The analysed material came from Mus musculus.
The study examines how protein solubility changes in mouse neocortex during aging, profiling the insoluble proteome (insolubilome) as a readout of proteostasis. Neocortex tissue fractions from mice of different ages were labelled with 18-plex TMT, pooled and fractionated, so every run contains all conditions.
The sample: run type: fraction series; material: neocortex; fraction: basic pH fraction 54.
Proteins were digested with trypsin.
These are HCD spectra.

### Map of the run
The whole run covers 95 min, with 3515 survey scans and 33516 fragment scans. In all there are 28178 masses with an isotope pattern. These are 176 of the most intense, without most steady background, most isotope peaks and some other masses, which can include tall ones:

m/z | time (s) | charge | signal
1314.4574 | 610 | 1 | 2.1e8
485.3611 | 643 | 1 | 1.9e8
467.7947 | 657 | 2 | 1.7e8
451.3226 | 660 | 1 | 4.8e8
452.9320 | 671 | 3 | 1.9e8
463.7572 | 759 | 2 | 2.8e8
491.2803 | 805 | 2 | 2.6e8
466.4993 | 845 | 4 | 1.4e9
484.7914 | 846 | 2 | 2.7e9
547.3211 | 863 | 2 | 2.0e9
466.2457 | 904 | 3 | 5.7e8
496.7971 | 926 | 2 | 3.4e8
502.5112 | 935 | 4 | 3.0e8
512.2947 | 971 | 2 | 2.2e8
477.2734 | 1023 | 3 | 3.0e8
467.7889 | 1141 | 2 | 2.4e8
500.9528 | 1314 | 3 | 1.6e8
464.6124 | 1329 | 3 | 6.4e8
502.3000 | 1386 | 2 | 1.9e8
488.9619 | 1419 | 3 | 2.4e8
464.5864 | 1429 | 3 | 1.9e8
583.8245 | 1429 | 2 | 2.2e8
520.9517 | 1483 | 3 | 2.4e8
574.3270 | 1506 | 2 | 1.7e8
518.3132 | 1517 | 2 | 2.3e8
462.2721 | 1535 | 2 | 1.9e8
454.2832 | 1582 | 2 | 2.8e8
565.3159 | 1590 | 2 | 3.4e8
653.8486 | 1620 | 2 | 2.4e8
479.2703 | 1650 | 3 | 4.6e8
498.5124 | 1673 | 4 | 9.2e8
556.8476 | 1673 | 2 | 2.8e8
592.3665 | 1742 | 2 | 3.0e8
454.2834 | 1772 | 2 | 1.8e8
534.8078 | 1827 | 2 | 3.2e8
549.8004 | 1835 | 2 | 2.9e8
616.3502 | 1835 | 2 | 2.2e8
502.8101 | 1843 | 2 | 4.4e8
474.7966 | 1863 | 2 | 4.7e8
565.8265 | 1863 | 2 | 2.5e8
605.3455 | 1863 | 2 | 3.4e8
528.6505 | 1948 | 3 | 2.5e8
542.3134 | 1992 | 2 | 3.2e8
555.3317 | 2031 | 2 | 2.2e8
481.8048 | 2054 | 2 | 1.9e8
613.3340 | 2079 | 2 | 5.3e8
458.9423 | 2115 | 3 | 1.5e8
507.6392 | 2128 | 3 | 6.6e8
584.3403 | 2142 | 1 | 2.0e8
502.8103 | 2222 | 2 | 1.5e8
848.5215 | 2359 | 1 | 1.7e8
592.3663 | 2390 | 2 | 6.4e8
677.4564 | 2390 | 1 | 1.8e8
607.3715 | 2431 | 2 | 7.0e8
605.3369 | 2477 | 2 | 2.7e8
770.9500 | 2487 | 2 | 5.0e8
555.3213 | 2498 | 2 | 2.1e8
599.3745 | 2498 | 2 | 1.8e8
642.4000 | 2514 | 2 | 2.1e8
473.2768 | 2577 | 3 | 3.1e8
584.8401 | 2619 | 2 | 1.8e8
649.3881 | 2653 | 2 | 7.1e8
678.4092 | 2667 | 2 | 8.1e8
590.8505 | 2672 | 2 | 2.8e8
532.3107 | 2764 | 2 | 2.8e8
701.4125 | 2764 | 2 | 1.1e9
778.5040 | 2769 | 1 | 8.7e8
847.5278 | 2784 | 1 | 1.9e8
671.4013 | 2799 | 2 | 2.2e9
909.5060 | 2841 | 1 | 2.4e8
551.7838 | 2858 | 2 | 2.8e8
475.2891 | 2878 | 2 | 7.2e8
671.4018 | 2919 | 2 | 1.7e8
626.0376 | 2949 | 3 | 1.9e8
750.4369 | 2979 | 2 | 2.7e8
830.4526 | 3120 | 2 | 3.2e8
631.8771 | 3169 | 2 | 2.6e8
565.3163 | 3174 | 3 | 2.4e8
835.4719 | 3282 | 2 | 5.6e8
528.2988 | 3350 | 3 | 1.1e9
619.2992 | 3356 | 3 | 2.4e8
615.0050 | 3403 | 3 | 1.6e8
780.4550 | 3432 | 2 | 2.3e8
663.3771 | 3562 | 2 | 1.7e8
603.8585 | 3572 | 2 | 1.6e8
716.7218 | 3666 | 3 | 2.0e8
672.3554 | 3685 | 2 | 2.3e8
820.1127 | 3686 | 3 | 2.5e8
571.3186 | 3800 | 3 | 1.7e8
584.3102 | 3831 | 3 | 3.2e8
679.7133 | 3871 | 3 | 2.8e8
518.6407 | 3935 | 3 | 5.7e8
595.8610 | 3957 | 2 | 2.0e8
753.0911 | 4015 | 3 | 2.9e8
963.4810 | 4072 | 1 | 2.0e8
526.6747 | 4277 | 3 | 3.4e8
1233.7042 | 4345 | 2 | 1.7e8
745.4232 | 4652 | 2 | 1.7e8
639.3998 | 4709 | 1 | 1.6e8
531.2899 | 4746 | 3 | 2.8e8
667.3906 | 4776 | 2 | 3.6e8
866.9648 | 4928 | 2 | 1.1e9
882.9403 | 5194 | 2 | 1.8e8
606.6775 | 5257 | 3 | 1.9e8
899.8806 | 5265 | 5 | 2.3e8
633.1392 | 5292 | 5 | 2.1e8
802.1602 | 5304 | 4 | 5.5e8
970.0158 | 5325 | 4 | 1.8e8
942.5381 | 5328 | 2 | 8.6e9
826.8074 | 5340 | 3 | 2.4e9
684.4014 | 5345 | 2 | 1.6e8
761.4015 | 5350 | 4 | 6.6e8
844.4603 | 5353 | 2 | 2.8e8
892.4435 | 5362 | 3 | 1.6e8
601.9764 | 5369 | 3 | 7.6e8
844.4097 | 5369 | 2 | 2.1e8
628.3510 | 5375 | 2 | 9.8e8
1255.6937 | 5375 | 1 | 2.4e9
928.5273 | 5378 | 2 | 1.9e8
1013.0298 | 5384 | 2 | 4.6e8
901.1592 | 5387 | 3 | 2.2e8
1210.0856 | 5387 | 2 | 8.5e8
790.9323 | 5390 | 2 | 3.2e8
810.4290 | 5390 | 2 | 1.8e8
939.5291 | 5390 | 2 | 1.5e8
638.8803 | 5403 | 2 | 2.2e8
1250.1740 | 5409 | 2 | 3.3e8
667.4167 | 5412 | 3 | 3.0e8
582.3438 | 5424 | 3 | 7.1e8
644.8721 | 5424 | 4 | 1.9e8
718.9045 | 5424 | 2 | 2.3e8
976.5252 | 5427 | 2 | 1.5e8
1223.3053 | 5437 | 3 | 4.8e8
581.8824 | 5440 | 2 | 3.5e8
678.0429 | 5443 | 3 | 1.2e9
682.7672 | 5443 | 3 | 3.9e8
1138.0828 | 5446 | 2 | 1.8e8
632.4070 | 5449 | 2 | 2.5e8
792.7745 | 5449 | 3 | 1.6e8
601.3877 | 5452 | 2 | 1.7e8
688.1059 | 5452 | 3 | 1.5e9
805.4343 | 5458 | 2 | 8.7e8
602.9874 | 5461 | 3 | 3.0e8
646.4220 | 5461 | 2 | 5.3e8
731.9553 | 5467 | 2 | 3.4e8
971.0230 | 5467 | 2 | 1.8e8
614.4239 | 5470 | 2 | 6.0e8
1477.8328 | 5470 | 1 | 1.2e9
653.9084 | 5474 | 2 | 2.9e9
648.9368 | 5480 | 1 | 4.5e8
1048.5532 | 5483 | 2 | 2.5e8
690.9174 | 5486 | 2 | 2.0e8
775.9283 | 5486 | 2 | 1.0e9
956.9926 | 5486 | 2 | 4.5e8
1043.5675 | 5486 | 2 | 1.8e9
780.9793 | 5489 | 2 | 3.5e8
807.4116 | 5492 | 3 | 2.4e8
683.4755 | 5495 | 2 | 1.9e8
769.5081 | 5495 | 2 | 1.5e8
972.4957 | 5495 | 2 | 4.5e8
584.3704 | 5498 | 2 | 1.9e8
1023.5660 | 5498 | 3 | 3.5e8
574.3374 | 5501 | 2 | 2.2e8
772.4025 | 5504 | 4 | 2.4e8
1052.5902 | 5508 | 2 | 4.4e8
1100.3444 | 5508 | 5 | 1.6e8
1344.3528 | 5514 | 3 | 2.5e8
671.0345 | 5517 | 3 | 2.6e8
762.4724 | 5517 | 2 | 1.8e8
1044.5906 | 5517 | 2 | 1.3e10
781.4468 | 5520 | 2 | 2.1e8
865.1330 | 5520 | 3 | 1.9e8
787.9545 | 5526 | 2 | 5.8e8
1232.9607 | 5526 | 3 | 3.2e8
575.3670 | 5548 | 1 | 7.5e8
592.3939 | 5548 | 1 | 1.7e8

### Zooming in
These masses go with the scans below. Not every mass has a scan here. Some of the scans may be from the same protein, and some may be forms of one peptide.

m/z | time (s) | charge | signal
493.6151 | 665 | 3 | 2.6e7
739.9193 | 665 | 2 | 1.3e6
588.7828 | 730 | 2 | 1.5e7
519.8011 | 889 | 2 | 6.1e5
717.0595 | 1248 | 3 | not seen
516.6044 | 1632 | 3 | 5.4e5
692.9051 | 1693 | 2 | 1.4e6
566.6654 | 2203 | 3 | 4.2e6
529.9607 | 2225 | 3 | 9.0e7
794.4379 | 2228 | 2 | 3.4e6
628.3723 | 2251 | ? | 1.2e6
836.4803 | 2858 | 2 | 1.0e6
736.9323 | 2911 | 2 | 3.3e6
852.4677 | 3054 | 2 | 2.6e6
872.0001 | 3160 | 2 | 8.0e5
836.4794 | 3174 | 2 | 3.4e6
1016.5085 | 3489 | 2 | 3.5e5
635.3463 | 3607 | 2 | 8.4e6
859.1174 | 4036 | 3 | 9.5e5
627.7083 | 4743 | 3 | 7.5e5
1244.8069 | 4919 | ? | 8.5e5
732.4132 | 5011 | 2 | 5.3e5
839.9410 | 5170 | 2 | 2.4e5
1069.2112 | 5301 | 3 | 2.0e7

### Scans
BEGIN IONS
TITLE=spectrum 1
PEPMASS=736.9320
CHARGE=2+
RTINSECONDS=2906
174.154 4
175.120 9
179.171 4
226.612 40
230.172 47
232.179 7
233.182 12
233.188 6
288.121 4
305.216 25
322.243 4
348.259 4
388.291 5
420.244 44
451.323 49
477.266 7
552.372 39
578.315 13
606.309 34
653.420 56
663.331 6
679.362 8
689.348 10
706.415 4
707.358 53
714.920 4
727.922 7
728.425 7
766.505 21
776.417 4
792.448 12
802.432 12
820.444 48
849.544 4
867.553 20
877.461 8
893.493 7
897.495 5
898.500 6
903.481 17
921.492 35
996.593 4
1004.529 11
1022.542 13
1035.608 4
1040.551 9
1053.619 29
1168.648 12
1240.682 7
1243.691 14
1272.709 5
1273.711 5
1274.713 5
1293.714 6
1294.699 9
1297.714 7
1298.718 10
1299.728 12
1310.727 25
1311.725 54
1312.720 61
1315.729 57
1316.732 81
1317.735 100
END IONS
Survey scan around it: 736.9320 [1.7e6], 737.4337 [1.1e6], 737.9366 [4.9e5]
Fragment ions:
451.323: y1
552.372: y2
653.420: y3
766.505: y4
867.553: y5
996.593: y6
1053.619: y7
420.244: b1
477.266: b2
606.309: b3
707.358: b4
820.444: b5
921.492: b6
1022.542: b7
849.544: y5-H2O
1035.608: y7-H2O
689.348: b4-H2O
802.432: b5-H2O
903.481: b6-H2O
1004.529: b7-H2O
578.315: a3
679.362: a4
792.448: a5
893.493: a6
727.922: parent-H2O++
728.425: parent-NH3++
288.121: int GET
305.216: cleaved tag
Top candidate: [TMTpro]-DGETLTTK[TMTpro]
Assignment confidence: near certain
Source protein: Adrenodoxin, mitochondrial (Fdx1, P46656)

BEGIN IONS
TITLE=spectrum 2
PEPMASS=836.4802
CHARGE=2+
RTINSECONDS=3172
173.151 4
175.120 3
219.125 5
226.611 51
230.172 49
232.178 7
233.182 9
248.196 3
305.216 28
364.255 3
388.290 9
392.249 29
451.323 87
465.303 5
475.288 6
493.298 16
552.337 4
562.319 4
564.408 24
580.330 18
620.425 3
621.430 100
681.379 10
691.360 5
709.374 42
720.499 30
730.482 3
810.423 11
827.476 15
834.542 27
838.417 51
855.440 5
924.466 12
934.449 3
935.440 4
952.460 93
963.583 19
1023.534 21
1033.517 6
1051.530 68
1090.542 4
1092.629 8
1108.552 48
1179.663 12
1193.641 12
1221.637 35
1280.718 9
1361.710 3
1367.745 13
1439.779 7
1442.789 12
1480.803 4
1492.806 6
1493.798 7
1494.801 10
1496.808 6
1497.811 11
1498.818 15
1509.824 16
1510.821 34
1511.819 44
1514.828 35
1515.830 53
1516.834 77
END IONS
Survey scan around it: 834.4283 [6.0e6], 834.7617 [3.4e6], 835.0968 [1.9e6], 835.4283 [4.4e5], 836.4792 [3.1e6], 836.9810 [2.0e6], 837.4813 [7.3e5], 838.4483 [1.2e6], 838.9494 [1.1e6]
Fragment ions:
451.323: y1
564.408: y2
621.430: y3
720.499: y4
834.542: y5
963.583: y6
1092.629: y7
1179.663: y8
1280.718: y9
392.249: b1
493.298: b2
580.330: b3
709.374: b4
838.417: b5
952.460: b6
1051.530: b7
1108.552: b8
1221.637: b9
475.288: b2-H2O
562.319: b3-H2O
691.360: b4-H2O
934.449: b6-H2O
935.440: b6-NH3
1033.517: b7-H2O
1090.542: b8-H2O
364.255: a1
465.303: a2
552.337: a3
681.379: a4
810.423: a5
924.466: a6
1023.534: a7
1193.641: a9
827.476: parent-H2O++
305.216: cleaved tag
Top candidate: [TMTpro]-STSEENVGIK[TMTpro]
Assignment confidence: near certain
Source protein: Glomulin (Glmn, Q8BZM1)

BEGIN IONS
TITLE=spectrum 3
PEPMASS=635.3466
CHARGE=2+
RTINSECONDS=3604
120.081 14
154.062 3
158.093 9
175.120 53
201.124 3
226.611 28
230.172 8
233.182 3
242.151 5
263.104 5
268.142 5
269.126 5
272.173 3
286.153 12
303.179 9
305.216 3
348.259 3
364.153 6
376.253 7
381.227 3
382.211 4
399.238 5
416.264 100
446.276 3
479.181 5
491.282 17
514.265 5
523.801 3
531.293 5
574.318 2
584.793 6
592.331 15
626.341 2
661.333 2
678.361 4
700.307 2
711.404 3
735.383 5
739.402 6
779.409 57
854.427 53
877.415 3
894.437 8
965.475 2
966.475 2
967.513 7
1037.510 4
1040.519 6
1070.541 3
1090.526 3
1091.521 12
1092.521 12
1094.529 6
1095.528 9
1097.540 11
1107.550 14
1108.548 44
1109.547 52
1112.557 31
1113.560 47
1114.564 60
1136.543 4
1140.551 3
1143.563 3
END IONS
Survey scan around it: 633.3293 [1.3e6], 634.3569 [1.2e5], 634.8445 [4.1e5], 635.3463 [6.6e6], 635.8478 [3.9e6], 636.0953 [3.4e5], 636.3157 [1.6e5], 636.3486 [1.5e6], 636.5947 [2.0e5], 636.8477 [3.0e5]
Fragment ions:
175.120: y1
303.179: y2
416.264: y3
531.293: y4
678.361: y5
779.409: y6
894.437: y7
376.253: b1
491.282: b2
592.331: b3
739.402: b4
854.427: b5
967.513: b6
158.093: y1-NH3
286.153: y2-NH3
399.238: y3-NH3
514.265: y4-NH3
661.333: y5-NH3
877.415: y7-NH3
574.318: b3-H2O
348.259: a1
711.404: a4
626.341: parent-H2O++
242.151: int LQ
263.104: int FD
364.153: int DTF
479.181: int DTFD
120.081: immonium F
305.216: cleaved tag
Top candidate: [TMTpro]-ADTFDLQR
Assignment confidence: near certain
Source protein: Dolichyl-diphosphooligosaccharide--protein glycosyltransferase subunit TUSC3 (Tusc3, Q8BTV1)

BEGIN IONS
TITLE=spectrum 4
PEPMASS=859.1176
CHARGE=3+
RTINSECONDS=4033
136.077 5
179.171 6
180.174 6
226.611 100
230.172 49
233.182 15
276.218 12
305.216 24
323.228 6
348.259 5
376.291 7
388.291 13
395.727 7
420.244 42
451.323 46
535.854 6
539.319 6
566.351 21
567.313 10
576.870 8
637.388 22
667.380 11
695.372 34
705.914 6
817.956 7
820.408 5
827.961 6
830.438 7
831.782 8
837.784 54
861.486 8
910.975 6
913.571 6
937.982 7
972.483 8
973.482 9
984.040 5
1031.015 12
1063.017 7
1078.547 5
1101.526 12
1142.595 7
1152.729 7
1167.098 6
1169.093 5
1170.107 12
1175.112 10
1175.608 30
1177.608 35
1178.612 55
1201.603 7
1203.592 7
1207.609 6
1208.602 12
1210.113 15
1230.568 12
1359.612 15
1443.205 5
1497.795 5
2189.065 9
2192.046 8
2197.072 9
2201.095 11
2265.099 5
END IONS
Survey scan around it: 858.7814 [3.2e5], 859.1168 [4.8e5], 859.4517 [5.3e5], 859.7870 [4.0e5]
Fragment ions:
451.323: y1
566.351: y2
637.388: y3
1078.547: y12++
420.244: b1
567.313: b2
695.372: b3
972.483: b5
1101.526: b6
1230.568: b7
1359.612: b8
1063.017: b12++
1152.729: y5-CH4SO
539.319: a2
667.380: a3
837.784: parent-CH4SO+++
136.077: immonium Y
305.216: cleaved tag
973.482: b5 iso1
Top candidate: [TMTpro]-DFQYNEEEM[Oxidation]K[TMTpro]ADK[TMTpro]
Assignment confidence: near certain
Source protein: V-type proton ATPase subunit C 1 (Atp6v1c1, Q9Z1G3)

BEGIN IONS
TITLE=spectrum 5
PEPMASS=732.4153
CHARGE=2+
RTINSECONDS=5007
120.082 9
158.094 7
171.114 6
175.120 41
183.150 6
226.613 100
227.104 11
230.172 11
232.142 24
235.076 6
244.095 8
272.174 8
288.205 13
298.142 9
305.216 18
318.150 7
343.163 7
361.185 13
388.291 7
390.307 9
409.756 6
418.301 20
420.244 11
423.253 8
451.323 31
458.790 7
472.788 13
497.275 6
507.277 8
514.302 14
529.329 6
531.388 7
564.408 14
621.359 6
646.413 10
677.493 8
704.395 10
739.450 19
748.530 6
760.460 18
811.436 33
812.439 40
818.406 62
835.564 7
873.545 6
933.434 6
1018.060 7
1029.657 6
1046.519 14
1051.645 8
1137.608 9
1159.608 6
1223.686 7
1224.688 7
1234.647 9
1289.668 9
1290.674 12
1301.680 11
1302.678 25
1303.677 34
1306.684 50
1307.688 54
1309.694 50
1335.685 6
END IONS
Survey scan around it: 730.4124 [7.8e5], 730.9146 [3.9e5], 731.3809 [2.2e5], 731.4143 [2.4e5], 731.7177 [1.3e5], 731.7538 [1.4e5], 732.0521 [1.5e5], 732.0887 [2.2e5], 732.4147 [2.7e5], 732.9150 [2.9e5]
Fragment ions:
175.120: y1
232.142: y2
361.185: y3
818.406: y7
933.434: y8
1046.519: y9
418.301: b1
531.388: b2
646.413: b3
760.460: b4
873.545: b5
158.094: y1-NH3
390.307: a1
343.163: int IDN
305.216: cleaved tag
Top candidate: [TMTpro]-IIDNITEEGR
Assignment confidence: very likely
Source protein: E3 ubiquitin-protein ligase RNF213 (Rnf213, E9Q555)

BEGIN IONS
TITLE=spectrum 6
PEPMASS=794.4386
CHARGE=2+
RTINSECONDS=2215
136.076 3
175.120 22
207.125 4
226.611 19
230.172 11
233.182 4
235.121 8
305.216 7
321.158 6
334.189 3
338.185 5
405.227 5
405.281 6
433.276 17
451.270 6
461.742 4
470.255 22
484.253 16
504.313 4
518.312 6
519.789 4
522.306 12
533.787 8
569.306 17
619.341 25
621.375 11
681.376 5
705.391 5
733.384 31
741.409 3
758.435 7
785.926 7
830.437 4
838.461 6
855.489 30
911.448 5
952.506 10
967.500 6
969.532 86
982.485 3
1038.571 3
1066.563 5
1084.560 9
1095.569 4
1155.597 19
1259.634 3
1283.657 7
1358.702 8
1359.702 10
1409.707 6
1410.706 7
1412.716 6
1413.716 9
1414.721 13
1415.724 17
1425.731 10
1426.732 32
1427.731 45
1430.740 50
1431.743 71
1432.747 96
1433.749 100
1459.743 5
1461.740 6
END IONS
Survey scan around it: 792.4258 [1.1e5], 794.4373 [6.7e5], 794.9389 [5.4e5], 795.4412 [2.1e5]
Fragment ions:
175.120: y1
338.185: y2
451.270: y3
522.306: y4
621.375: y5
758.435: y6
855.489: y7
969.532: y8
1084.560: y9
1155.597: y10
433.276: b1
504.313: b2
619.341: b3
733.384: b4
830.437: b5
967.500: b6
484.253: b6++
1066.563: b7
533.787: b7++
569.306: b8++
321.158: y2-NH3
741.409: y6-NH3
838.461: y7-NH3
952.506: y8-NH3
405.281: a1
705.391: a4
1038.571: a7
785.926: parent-NH3++
334.189: int PHV
405.227: int PHVA
518.312: int PHVAL
681.376: int PHVALY
136.076: immonium Y
305.216: cleaved tag
Top candidate: [TMTpro]-QADNPHVALYR
Assignment confidence: near certain
Source protein: Hypoxia up-regulated protein 1 (Hyou1, Q9JKR6)

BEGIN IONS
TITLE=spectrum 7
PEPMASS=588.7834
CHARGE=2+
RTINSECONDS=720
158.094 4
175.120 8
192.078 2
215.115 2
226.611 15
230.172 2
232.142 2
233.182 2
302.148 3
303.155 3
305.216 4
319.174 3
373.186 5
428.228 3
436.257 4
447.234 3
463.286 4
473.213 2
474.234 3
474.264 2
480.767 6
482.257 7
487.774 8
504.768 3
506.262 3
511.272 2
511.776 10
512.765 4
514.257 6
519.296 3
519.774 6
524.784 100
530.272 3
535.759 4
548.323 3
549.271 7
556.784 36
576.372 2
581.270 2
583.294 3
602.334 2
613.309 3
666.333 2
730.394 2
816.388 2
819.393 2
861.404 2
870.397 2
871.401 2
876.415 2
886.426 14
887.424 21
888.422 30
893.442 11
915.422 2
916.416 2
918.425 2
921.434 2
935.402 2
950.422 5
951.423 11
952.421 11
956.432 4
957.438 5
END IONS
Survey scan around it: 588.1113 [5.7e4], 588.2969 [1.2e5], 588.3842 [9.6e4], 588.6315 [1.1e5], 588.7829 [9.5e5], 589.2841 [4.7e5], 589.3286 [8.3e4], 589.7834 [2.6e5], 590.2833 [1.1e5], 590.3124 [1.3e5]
Fragment ions:
175.120: y1
232.142: y2
319.174: y3
447.234: y4
436.257: b1
583.294: b2
158.094: y1-NH3
215.115: y2-NH3
302.148: y3-NH3
530.272: y5-CH4SO
519.296: b2-CH4SO
666.333: b3-CH4SO
556.784: parent-CH4SO++
305.216: cleaved tag
Top candidate: [TMTpro]-MM[Oxidation]M[Oxidation]QSGR
Assignment confidence: very likely
Source protein: ADP/ATP translocase 2 (Slc25a5, P51881) (or a close relative)

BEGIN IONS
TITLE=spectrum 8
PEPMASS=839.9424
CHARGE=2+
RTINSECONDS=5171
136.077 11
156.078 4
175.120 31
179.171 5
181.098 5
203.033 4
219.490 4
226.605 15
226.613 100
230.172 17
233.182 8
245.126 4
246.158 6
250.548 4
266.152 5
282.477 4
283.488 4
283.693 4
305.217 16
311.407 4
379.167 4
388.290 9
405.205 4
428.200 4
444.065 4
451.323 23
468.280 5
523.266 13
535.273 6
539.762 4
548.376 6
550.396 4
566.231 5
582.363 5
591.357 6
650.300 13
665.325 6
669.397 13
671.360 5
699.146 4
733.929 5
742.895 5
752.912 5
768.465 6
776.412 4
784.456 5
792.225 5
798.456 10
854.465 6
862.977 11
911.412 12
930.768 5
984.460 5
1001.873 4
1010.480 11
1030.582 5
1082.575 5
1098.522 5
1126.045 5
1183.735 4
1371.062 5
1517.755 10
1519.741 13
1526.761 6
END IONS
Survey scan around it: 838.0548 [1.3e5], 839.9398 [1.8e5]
Fragment ions:
451.323: y1
582.363: y2
669.397: y3
768.465: y4
535.273: b2
650.300: b3
911.412: b5
1010.480: b6
305.217: cleaved tag
Top candidate: [TMTpro]-DDDFNVSMK[TMTpro]
Assignment confidence: near certain
Source protein: Rho guanine nucleotide exchange factor 9 (Arhgef9, Q3UTH8)

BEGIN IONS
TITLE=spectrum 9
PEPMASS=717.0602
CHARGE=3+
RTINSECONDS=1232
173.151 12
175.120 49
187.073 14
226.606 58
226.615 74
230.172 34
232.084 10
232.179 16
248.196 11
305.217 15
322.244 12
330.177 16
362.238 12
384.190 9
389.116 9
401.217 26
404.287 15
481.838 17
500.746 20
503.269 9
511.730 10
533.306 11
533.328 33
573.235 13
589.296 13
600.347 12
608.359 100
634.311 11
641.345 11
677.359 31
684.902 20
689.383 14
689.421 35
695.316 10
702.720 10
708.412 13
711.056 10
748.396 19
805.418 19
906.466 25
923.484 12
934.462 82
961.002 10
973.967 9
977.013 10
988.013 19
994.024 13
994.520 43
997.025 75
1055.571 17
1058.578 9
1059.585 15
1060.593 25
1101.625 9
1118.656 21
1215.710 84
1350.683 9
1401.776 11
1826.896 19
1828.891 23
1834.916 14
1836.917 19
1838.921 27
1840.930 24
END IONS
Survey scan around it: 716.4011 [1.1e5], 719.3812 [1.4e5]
Fragment ions:
175.120: y1
401.217: y3
589.296: y5
1118.656: y7
1215.710: y8
608.359: y8++
1401.776: y10
362.238: b1
533.306: b4
677.359: b6
748.396: b7
805.418: b8
934.462: b9
384.190: y3-NH3
1101.625: y7-NH3
906.466: a9
711.056: parent-H2O+++
305.217: cleaved tag
Top candidate: [TMTpro]-GGGGSGAGEPPK[TMTpro]STPER
Assignment confidence: near certain
Source protein: Leucine-rich repeat and fibronectin type-III domain-containing protein 2 (Lrfn2, Q80TG9)

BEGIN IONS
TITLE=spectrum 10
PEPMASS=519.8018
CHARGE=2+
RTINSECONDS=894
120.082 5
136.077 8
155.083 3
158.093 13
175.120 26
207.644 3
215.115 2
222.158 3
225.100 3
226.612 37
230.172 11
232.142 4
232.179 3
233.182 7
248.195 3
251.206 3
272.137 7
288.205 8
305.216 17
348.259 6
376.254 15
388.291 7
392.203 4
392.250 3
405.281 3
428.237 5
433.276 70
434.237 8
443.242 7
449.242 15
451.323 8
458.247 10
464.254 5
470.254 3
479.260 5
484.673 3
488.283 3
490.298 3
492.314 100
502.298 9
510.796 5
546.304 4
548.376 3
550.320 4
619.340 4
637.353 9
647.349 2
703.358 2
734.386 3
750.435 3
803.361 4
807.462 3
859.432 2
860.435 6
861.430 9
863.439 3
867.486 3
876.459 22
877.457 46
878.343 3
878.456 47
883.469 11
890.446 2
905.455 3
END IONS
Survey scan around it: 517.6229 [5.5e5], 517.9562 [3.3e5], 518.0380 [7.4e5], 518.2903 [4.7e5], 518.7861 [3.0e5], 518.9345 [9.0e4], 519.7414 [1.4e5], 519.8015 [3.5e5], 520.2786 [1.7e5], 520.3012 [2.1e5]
Fragment ions:
175.120: y1
232.142: y2
546.304: y6
647.349: y7
392.250: b1
550.320: b3
637.353: b4
750.435: b5
807.462: b6
158.093: y1-NH3
215.115: y2-NH3
272.137: y3-NH3
619.340: b4-H2O
510.796: parent-H2O++
305.216: cleaved tag
Top candidate: [TMTpro]-STGSLGGR
Assignment confidence: very likely
Source protein: Leucine zipper putative tumor suppressor 2 (Lzts2, Q91YU6)

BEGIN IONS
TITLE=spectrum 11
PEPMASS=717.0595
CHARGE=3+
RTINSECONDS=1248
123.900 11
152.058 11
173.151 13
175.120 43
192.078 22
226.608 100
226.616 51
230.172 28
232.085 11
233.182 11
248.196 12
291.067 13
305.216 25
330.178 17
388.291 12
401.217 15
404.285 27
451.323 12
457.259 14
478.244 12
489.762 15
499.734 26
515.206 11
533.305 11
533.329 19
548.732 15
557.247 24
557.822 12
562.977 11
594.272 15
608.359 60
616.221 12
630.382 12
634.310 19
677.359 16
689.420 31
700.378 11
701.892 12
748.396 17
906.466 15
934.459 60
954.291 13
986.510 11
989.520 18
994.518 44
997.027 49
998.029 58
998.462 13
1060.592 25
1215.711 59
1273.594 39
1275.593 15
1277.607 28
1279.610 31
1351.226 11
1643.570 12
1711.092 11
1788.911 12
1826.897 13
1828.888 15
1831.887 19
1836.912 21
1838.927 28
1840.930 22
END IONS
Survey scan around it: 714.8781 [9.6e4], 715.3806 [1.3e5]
Same precursor as scan 9 and at about the same time. Shared peaks include that scan's b4, b6, b7, b9, y1, y3, y8 and y8++.
Fragment ions:
175.120: y1
401.217: y3
1215.711: y8
608.359: y8++
533.305: b4
677.359: b6
748.396: b7
934.459: b9
906.466: a9
305.216: cleaved tag
Top candidate: [TMTpro]-GGGGSGAGEPPK[TMTpro]STPER
Assignment confidence: very likely
Source protein: Leucine-rich repeat and fibronectin type-III domain-containing protein 2 (Lrfn2, Q80TG9)

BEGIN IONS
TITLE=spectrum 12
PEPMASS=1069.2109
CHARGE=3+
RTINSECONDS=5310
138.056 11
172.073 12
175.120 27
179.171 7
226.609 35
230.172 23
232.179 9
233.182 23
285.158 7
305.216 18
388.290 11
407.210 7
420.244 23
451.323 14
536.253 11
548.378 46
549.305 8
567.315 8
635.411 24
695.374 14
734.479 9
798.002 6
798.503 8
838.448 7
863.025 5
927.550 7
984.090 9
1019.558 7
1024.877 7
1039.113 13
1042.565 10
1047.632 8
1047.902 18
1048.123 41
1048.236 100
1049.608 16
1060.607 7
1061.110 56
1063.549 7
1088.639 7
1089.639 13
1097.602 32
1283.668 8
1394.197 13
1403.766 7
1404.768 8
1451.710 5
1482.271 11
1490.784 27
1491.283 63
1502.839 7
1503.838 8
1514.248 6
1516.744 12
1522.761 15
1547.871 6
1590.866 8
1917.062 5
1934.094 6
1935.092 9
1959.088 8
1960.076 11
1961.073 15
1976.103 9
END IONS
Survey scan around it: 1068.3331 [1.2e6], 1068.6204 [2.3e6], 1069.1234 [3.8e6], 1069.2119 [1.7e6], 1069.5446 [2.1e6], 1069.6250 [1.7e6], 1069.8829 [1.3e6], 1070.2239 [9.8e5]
Compared with scan 4, this peptide measures about 630.28 Da heavier. The peaks in common include that scan's b1, b2 and b3.
Fragment ions:
175.120: y1
407.210: y3
536.253: y4
1097.602: y6
549.305: y6++
1283.668: y8
420.244: b1
567.315: b2
695.374: b3
305.216: cleaved tag
Top candidate: [TMTpro]-DFQYNEEEMK[TMTpro]ADK[TMTpro]EEMTR
Assignment confidence: very likely
Source protein: V-type proton ATPase subunit C 1 (Atp6v1c1, Q9Z1G3)

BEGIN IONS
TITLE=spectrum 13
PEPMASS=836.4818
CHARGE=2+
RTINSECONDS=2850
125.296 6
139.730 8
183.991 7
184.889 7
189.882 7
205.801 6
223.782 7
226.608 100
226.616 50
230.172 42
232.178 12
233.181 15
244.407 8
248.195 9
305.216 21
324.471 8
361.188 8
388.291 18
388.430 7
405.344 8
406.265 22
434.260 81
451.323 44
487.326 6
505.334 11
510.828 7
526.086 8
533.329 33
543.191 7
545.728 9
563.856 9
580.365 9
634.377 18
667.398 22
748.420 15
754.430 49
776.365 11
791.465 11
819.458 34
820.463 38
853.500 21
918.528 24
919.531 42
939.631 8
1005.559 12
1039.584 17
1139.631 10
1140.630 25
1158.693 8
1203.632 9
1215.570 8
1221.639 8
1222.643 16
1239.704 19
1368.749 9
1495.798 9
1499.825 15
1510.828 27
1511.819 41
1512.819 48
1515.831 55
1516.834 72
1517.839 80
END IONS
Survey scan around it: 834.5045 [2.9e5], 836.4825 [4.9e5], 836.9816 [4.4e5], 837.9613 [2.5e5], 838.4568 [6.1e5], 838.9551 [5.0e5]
Fragment ions:
451.323: y1
580.365: y2
667.398: y3
754.430: y4
853.500: y5
1139.631: y9
434.260: b1
533.329: b2
634.377: b3
748.420: b5
819.458: b6
918.528: b7
1005.559: b8
1221.639: b10
1203.632: b10-H2O
406.265: a1
505.334: a2
791.465: a6
305.216: cleaved tag
Top candidate: [TMTpro]-EVTGGAVSSEK[TMTpro]
Assignment confidence: near certain
Source protein: Conserved oligomeric Golgi complex subunit 2 (Cog2, Q921L5)

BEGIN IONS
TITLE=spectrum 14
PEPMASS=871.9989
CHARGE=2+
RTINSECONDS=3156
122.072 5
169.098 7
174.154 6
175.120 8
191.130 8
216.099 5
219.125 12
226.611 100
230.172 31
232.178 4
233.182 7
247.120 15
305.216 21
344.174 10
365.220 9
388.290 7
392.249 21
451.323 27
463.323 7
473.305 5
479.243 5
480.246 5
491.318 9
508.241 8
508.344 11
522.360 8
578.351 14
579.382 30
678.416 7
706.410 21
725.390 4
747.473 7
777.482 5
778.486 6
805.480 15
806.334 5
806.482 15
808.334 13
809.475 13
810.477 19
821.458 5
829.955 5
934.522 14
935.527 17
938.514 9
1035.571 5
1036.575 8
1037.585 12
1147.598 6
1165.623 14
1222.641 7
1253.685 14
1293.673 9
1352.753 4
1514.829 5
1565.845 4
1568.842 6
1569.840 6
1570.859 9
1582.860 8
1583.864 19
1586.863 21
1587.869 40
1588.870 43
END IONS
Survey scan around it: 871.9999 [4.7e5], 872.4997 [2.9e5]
Fragment ions:
451.323: y1
522.360: y2
579.382: y3
809.475: y5
938.514: y6
1037.585: y7
392.249: b1
491.318: b2
578.351: b3
706.410: b4
805.480: b5
934.522: b6
1035.571: b7
473.305: b2-H2O
1147.598: b8-NH3
463.323: a2
678.416: a4
777.482: a5
305.216: cleaved tag
806.482: b5 iso1
935.527: b6 iso1
Top candidate: [TMTpro]-SVSQVETEGAK[TMTpro]
Assignment confidence: near certain
Source protein: GRIP and coiled-coil domain-containing protein 2 (Gcc2, Q8CHG3)

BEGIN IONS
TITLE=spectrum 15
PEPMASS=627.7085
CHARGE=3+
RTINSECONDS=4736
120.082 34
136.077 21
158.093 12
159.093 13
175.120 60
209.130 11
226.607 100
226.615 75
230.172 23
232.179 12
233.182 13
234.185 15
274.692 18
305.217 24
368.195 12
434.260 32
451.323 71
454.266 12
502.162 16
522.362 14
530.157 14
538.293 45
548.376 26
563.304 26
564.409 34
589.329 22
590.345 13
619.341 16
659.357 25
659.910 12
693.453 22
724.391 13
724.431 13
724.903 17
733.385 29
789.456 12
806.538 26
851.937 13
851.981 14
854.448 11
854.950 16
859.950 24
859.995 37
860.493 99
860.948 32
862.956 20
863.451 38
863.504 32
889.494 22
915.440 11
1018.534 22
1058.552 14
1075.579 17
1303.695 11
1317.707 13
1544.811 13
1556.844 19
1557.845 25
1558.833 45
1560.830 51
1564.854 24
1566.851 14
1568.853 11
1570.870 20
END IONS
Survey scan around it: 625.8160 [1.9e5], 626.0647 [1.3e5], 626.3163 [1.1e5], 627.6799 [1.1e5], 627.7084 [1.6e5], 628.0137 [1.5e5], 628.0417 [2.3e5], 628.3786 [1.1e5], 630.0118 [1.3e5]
Fragment ions:
451.323: y1
564.409: y2
693.453: y3
806.538: y4
659.910: y8++
724.431: y9++
434.260: b1
563.304: b2
1075.579: b6
538.293: b6++
1317.707: b8
659.357: b8++
1058.552: b6-NH3
305.217: cleaved tag
Top candidate: [TMTpro]-EEQRIDLELK[TMTpro]
Assignment confidence: near certain
Source protein: Actin filament-associated protein 1-like 1 (Afap1l1, Q8BZI0)

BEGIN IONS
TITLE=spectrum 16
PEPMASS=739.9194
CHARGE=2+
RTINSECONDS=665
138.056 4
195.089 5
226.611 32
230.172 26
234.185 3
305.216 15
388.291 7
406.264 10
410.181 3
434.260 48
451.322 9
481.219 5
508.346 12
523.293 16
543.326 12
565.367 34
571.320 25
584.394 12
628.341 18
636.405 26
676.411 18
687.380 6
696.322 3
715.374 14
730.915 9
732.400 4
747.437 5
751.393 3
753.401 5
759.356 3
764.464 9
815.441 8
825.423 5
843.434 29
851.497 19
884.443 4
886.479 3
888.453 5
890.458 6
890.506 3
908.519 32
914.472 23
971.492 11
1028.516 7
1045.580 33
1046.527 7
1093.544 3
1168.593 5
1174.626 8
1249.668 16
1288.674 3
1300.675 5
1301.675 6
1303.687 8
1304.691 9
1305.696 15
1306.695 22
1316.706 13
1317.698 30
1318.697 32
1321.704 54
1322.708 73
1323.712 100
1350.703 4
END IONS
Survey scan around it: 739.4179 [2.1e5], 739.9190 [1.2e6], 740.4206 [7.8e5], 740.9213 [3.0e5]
Fragment ions:
451.322: y1
508.346: y2
565.367: y3
636.405: y4
764.464: y5
851.497: y6
908.519: y7
1045.580: y8
523.293: y8++
434.260: b1
571.320: b2
628.341: b3
715.374: b4
843.434: b5
914.472: b6
971.492: b7
1028.516: b8
747.437: y5-NH3
890.506: y7-H2O
825.423: b5-H2O
406.264: a1
543.326: a2
687.380: a4
815.441: a5
886.479: a6
730.915: parent-H2O++
195.089: int HG
410.181: int HGSQ
305.216: cleaved tag
Top candidate: [TMTpro]-EHGSQAGGK[TMTpro]
Assignment confidence: near certain
Source protein: Clustered mitochondria protein homolog (Cluh, A0A0R4J140)

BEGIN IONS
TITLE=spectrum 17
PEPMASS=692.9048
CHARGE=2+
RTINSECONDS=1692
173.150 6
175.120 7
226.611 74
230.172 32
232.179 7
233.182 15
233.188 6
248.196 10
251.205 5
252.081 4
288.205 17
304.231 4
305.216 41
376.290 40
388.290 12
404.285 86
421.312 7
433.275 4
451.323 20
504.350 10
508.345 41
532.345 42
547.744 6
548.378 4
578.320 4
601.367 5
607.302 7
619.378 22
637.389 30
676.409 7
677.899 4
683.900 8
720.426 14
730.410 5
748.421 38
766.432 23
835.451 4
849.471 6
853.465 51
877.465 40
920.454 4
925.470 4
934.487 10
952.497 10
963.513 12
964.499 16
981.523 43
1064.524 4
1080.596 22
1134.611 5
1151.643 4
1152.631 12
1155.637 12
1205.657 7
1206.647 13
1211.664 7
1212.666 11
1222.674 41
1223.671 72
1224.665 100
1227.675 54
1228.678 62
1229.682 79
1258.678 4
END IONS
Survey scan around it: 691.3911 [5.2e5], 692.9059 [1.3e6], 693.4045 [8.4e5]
Fragment ions:
451.323: y1
508.345: y2
637.389: y3
766.432: y4
853.465: y5
981.523: y6
404.285: b1
532.345: b2
619.378: b3
748.421: b4
877.465: b5
934.487: b6
835.451: y5-H2O
963.513: y6-H2O
964.499: y6-NH3
601.367: b3-H2O
730.410: b4-H2O
376.290: a1
504.350: a2
720.426: a4
849.471: a5
683.900: parent-H2O++
305.216: cleaved tag
Top candidate: [TMTpro]-VQSEEGK[TMTpro]
Assignment confidence: near certain
Source protein: Voltage-gated potassium channel subunit beta-3 (Kcnab3, P97382)

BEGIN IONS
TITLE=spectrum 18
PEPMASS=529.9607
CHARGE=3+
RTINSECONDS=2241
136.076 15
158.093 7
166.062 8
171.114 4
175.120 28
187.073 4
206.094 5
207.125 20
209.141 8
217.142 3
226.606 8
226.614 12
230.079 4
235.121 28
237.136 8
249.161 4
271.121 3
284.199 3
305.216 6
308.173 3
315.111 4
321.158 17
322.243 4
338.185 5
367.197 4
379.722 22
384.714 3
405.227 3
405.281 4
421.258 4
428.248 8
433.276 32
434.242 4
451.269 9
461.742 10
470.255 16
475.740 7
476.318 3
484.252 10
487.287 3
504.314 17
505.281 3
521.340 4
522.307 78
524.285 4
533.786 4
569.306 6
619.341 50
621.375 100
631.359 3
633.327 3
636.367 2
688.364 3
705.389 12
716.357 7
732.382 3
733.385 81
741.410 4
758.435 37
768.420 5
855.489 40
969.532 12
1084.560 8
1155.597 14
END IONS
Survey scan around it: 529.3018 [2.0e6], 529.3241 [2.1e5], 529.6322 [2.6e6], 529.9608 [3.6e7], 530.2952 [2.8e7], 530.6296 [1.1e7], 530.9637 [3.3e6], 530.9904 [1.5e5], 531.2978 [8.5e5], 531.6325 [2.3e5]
The same neutral mass as scan 6, in a different charge state and at about the same time. The peaks in common include scan 6's y3, y4, y5, y6, y7, y8, y9 and y10.
Fragment ions:
175.120: y1
338.185: y2
451.269: y3
522.307: y4
621.375: y5
758.435: y6
379.722: y6++
855.489: y7
428.248: y7++
969.532: y8
1084.560: y9
1155.597: y10
433.276: b1
504.314: b2
619.341: b3
733.385: b4
484.252: b6++
533.786: b7++
569.306: b8++
158.093: y1-NH3
321.158: y2-NH3
434.242: y3-NH3
505.281: y4-NH3
741.410: y6-NH3
487.287: b2-NH3
716.357: b4-NH3
475.740: b6-NH3++
405.281: a1
476.318: a2
705.389: a4
524.285: parent-NH3+++
171.114: int VA
187.073: int AD
207.125: int PH-CO
209.141: int HV-CO
230.079: int DN
235.121: int PH
237.136: int HV
284.199: int VAL
308.173: int HVA
405.227: int PHVA
421.258: int HVAL
136.076: immonium Y
305.216: cleaved tag
Top candidate: [TMTpro]-QADNPHVALYR
Assignment confidence: near certain
Source protein: Hypoxia up-regulated protein 1 (Hyou1, Q9JKR6)

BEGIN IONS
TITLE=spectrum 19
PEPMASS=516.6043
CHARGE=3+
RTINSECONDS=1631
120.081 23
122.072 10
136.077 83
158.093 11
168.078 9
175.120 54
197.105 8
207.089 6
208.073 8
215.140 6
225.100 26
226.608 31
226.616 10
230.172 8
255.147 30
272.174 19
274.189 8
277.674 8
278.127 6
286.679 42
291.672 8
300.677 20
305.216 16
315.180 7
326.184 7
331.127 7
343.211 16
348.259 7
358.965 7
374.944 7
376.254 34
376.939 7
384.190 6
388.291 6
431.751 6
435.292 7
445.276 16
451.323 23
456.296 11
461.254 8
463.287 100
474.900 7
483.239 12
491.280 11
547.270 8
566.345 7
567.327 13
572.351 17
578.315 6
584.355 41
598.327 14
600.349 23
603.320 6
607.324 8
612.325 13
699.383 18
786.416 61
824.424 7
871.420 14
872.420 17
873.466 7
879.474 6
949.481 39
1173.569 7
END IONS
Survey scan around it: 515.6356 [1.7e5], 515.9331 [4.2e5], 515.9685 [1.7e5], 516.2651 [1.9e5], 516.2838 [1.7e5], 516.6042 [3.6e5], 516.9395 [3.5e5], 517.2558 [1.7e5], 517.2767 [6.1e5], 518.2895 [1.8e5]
Fragment ions:
175.120: y1
274.189: y2
376.254: b1
491.280: b2
578.315: b3
949.481: b6
158.093: y1-NH3
348.259: a1
463.287: a2
120.081: immonium F
305.216: cleaved tag
Top candidate: [TMTpro]-ADSFSHNNPVR
Assignment confidence: likely
Source protein: Histone-lysine N-methyltransferase KMT5B (Kmt5b, Q3U8K7), if the peptide is right

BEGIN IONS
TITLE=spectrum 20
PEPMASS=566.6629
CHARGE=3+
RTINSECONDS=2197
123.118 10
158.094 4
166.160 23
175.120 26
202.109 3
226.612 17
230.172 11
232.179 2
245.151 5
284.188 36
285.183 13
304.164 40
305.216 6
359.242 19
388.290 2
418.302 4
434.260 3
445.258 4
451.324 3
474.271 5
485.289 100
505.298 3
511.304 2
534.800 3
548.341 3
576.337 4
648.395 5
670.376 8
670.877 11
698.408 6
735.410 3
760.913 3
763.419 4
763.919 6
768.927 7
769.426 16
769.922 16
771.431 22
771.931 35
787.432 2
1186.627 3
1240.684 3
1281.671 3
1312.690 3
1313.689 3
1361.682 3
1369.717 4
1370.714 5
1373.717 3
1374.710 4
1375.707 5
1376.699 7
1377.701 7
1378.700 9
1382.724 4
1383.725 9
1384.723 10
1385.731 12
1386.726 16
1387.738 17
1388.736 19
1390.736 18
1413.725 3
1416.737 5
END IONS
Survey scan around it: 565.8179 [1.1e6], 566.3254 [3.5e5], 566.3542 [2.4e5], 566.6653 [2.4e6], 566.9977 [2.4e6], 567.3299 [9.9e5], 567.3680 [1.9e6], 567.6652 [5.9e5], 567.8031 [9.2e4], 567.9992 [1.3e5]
Fragment ions:
175.120: y1
359.242: y3
474.271: y4
434.260: b1
505.298: b2
576.337: b3
548.341: b5++
670.376: b7++
158.094: y1-NH3
305.216: cleaved tag
670.877: b7++ iso1
Top candidate: [TMTpro]-EAASK[TMTpro]EDLAR
Assignment confidence: very likely
Source protein: Pantothenate kinase 2, mitochondrial (Pank2, Q7M753)

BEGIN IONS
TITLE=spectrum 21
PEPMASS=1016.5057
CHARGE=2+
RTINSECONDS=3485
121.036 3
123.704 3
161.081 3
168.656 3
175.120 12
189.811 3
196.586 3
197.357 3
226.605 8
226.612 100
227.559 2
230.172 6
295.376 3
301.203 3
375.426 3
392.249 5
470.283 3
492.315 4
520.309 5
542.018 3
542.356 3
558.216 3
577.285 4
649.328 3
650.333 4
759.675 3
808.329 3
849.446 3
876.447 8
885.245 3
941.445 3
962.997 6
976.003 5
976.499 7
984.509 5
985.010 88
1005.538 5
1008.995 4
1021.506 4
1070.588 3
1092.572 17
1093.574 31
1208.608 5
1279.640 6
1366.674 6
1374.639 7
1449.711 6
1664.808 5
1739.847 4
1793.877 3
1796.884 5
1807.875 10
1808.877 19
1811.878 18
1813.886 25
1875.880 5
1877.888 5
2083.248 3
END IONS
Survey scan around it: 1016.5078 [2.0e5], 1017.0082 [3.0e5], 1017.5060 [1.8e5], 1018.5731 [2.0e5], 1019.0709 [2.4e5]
Fragment ions:
175.120: y1
649.328: y6
849.446: y8
1005.538: y10
1092.572: y11
392.249: b1
520.309: b2
876.447: b6-CH4SO
492.315: a2
984.509: parent-CH4SO++
Top candidate: [TMTpro]-SQM[Oxidation]SADSGVSLTSASQR
Assignment confidence: very likely
Source protein: MAP kinase-activating death domain protein (Madd, Q80U28)

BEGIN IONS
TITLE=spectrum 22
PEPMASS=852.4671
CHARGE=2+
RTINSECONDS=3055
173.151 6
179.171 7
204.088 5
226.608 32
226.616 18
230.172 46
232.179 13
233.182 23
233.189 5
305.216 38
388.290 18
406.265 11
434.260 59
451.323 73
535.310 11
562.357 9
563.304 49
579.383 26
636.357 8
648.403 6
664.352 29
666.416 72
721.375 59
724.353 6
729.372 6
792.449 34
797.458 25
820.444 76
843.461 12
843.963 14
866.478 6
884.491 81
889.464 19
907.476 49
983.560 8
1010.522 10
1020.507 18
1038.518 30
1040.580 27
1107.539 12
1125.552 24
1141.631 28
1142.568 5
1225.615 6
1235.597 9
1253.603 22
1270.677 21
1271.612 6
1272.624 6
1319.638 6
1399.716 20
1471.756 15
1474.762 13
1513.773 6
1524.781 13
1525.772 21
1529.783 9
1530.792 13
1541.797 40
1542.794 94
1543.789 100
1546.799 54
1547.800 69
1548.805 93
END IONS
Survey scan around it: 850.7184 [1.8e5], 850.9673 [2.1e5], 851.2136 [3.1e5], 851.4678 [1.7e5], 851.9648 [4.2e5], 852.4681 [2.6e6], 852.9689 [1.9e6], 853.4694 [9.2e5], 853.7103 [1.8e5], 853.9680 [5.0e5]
Fragment ions:
451.323: y1
579.383: y2
666.416: y3
797.458: y4
884.491: y5
983.560: y6
1040.580: y7
1141.631: y8
1270.677: y9
434.260: b1
563.304: b2
664.352: b3
721.375: b4
820.444: b5
907.476: b6
1038.518: b7
1125.552: b8
1253.603: b9
562.357: y2-NH3
648.403: y3-H2O
866.478: y5-H2O
889.464: b6-H2O
1020.507: b7-H2O
1107.539: b8-H2O
1235.597: b9-H2O
406.265: a1
535.310: a2
636.357: a3
792.449: a5
1010.522: a7
1225.615: a9
843.461: parent-H2O++
305.216: cleaved tag
843.963: parent-H2O++ iso1
Top candidate: [TMTpro]-EETGVSMSQK[TMTpro]
Assignment confidence: near certain
Source protein: Mitochondrial import inner membrane translocase subunit Tim21 (Timm21, Q8CCM6)

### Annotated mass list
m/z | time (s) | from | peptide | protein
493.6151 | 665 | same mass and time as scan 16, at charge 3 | [TMTpro]-EHGSQAGGK[TMTpro] | Cluh
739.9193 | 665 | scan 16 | [TMTpro]-EHGSQAGGK[TMTpro] | Cluh
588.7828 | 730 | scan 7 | [TMTpro]-MM[Oxidation]M[Oxidation]QSGR | Slc25a5 (or a close relative)
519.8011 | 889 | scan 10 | [TMTpro]-STGSLGGR | Lzts2
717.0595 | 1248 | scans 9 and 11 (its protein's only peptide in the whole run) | [TMTpro]-GGGGSGAGEPPK[TMTpro]STPER | Lrfn2 (rests on one peptide)
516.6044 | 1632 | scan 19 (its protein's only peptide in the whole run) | [TMTpro]-ADSFSHNNPVR (uncertain) | Kmt5b, if the peptide is right (rests on one peptide)
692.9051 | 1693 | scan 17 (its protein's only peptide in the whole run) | [TMTpro]-VQSEEGK[TMTpro] | Kcnab3 (rests on one peptide)
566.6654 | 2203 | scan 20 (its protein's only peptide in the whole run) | [TMTpro]-EAASK[TMTpro]EDLAR | Pank2 (rests on one peptide)
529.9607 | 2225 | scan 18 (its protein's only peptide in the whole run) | [TMTpro]-QADNPHVALYR | Hyou1 (rests on one peptide)
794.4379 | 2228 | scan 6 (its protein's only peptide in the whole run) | [TMTpro]-QADNPHVALYR | Hyou1 (rests on one peptide)
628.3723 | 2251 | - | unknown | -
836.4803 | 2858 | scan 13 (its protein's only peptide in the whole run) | [TMTpro]-EVTGGAVSSEK[TMTpro] | Cog2 (rests on one peptide)
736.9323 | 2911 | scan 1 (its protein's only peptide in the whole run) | [TMTpro]-DGETLTTK[TMTpro] | Fdx1 (rests on one peptide)
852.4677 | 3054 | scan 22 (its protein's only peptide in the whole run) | [TMTpro]-EETGVSMSQK[TMTpro] | Timm21 (rests on one peptide)
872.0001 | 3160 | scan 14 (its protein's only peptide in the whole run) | [TMTpro]-SVSQVETEGAK[TMTpro] | Gcc2 (rests on one peptide)
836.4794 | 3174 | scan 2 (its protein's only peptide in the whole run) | [TMTpro]-STSEENVGIK[TMTpro] | Glmn (rests on one peptide)
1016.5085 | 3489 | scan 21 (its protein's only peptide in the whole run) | [TMTpro]-SQM[Oxidation]SADSGVSLTSASQR | Madd (rests on one peptide)
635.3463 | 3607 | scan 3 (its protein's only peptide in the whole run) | [TMTpro]-ADTFDLQR | Tusc3 (rests on one peptide)
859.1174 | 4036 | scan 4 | [TMTpro]-DFQYNEEEM[Oxidation]K[TMTpro]ADK[TMTpro] | Atp6v1c1
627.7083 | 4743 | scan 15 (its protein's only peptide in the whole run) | [TMTpro]-EEQRIDLELK[TMTpro] | Afap1l1 (rests on one peptide)
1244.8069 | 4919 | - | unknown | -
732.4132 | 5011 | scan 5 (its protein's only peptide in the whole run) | [TMTpro]-IIDNITEEGR | Rnf213 (rests on one peptide)
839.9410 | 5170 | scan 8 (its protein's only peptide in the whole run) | [TMTpro]-DDDFNVSMK[TMTpro] | Arhgef9 (rests on one peptide)
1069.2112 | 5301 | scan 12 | [TMTpro]-DFQYNEEEMK[TMTpro]ADK[TMTpro]EEMTR | Atp6v1c1

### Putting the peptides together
- Scans 4 and 12: 2 peptides of V-type proton ATPase subunit C 1 (Atp6v1c1, Q9Z1G3). These scans cover residues 250-267 of its 382 residues.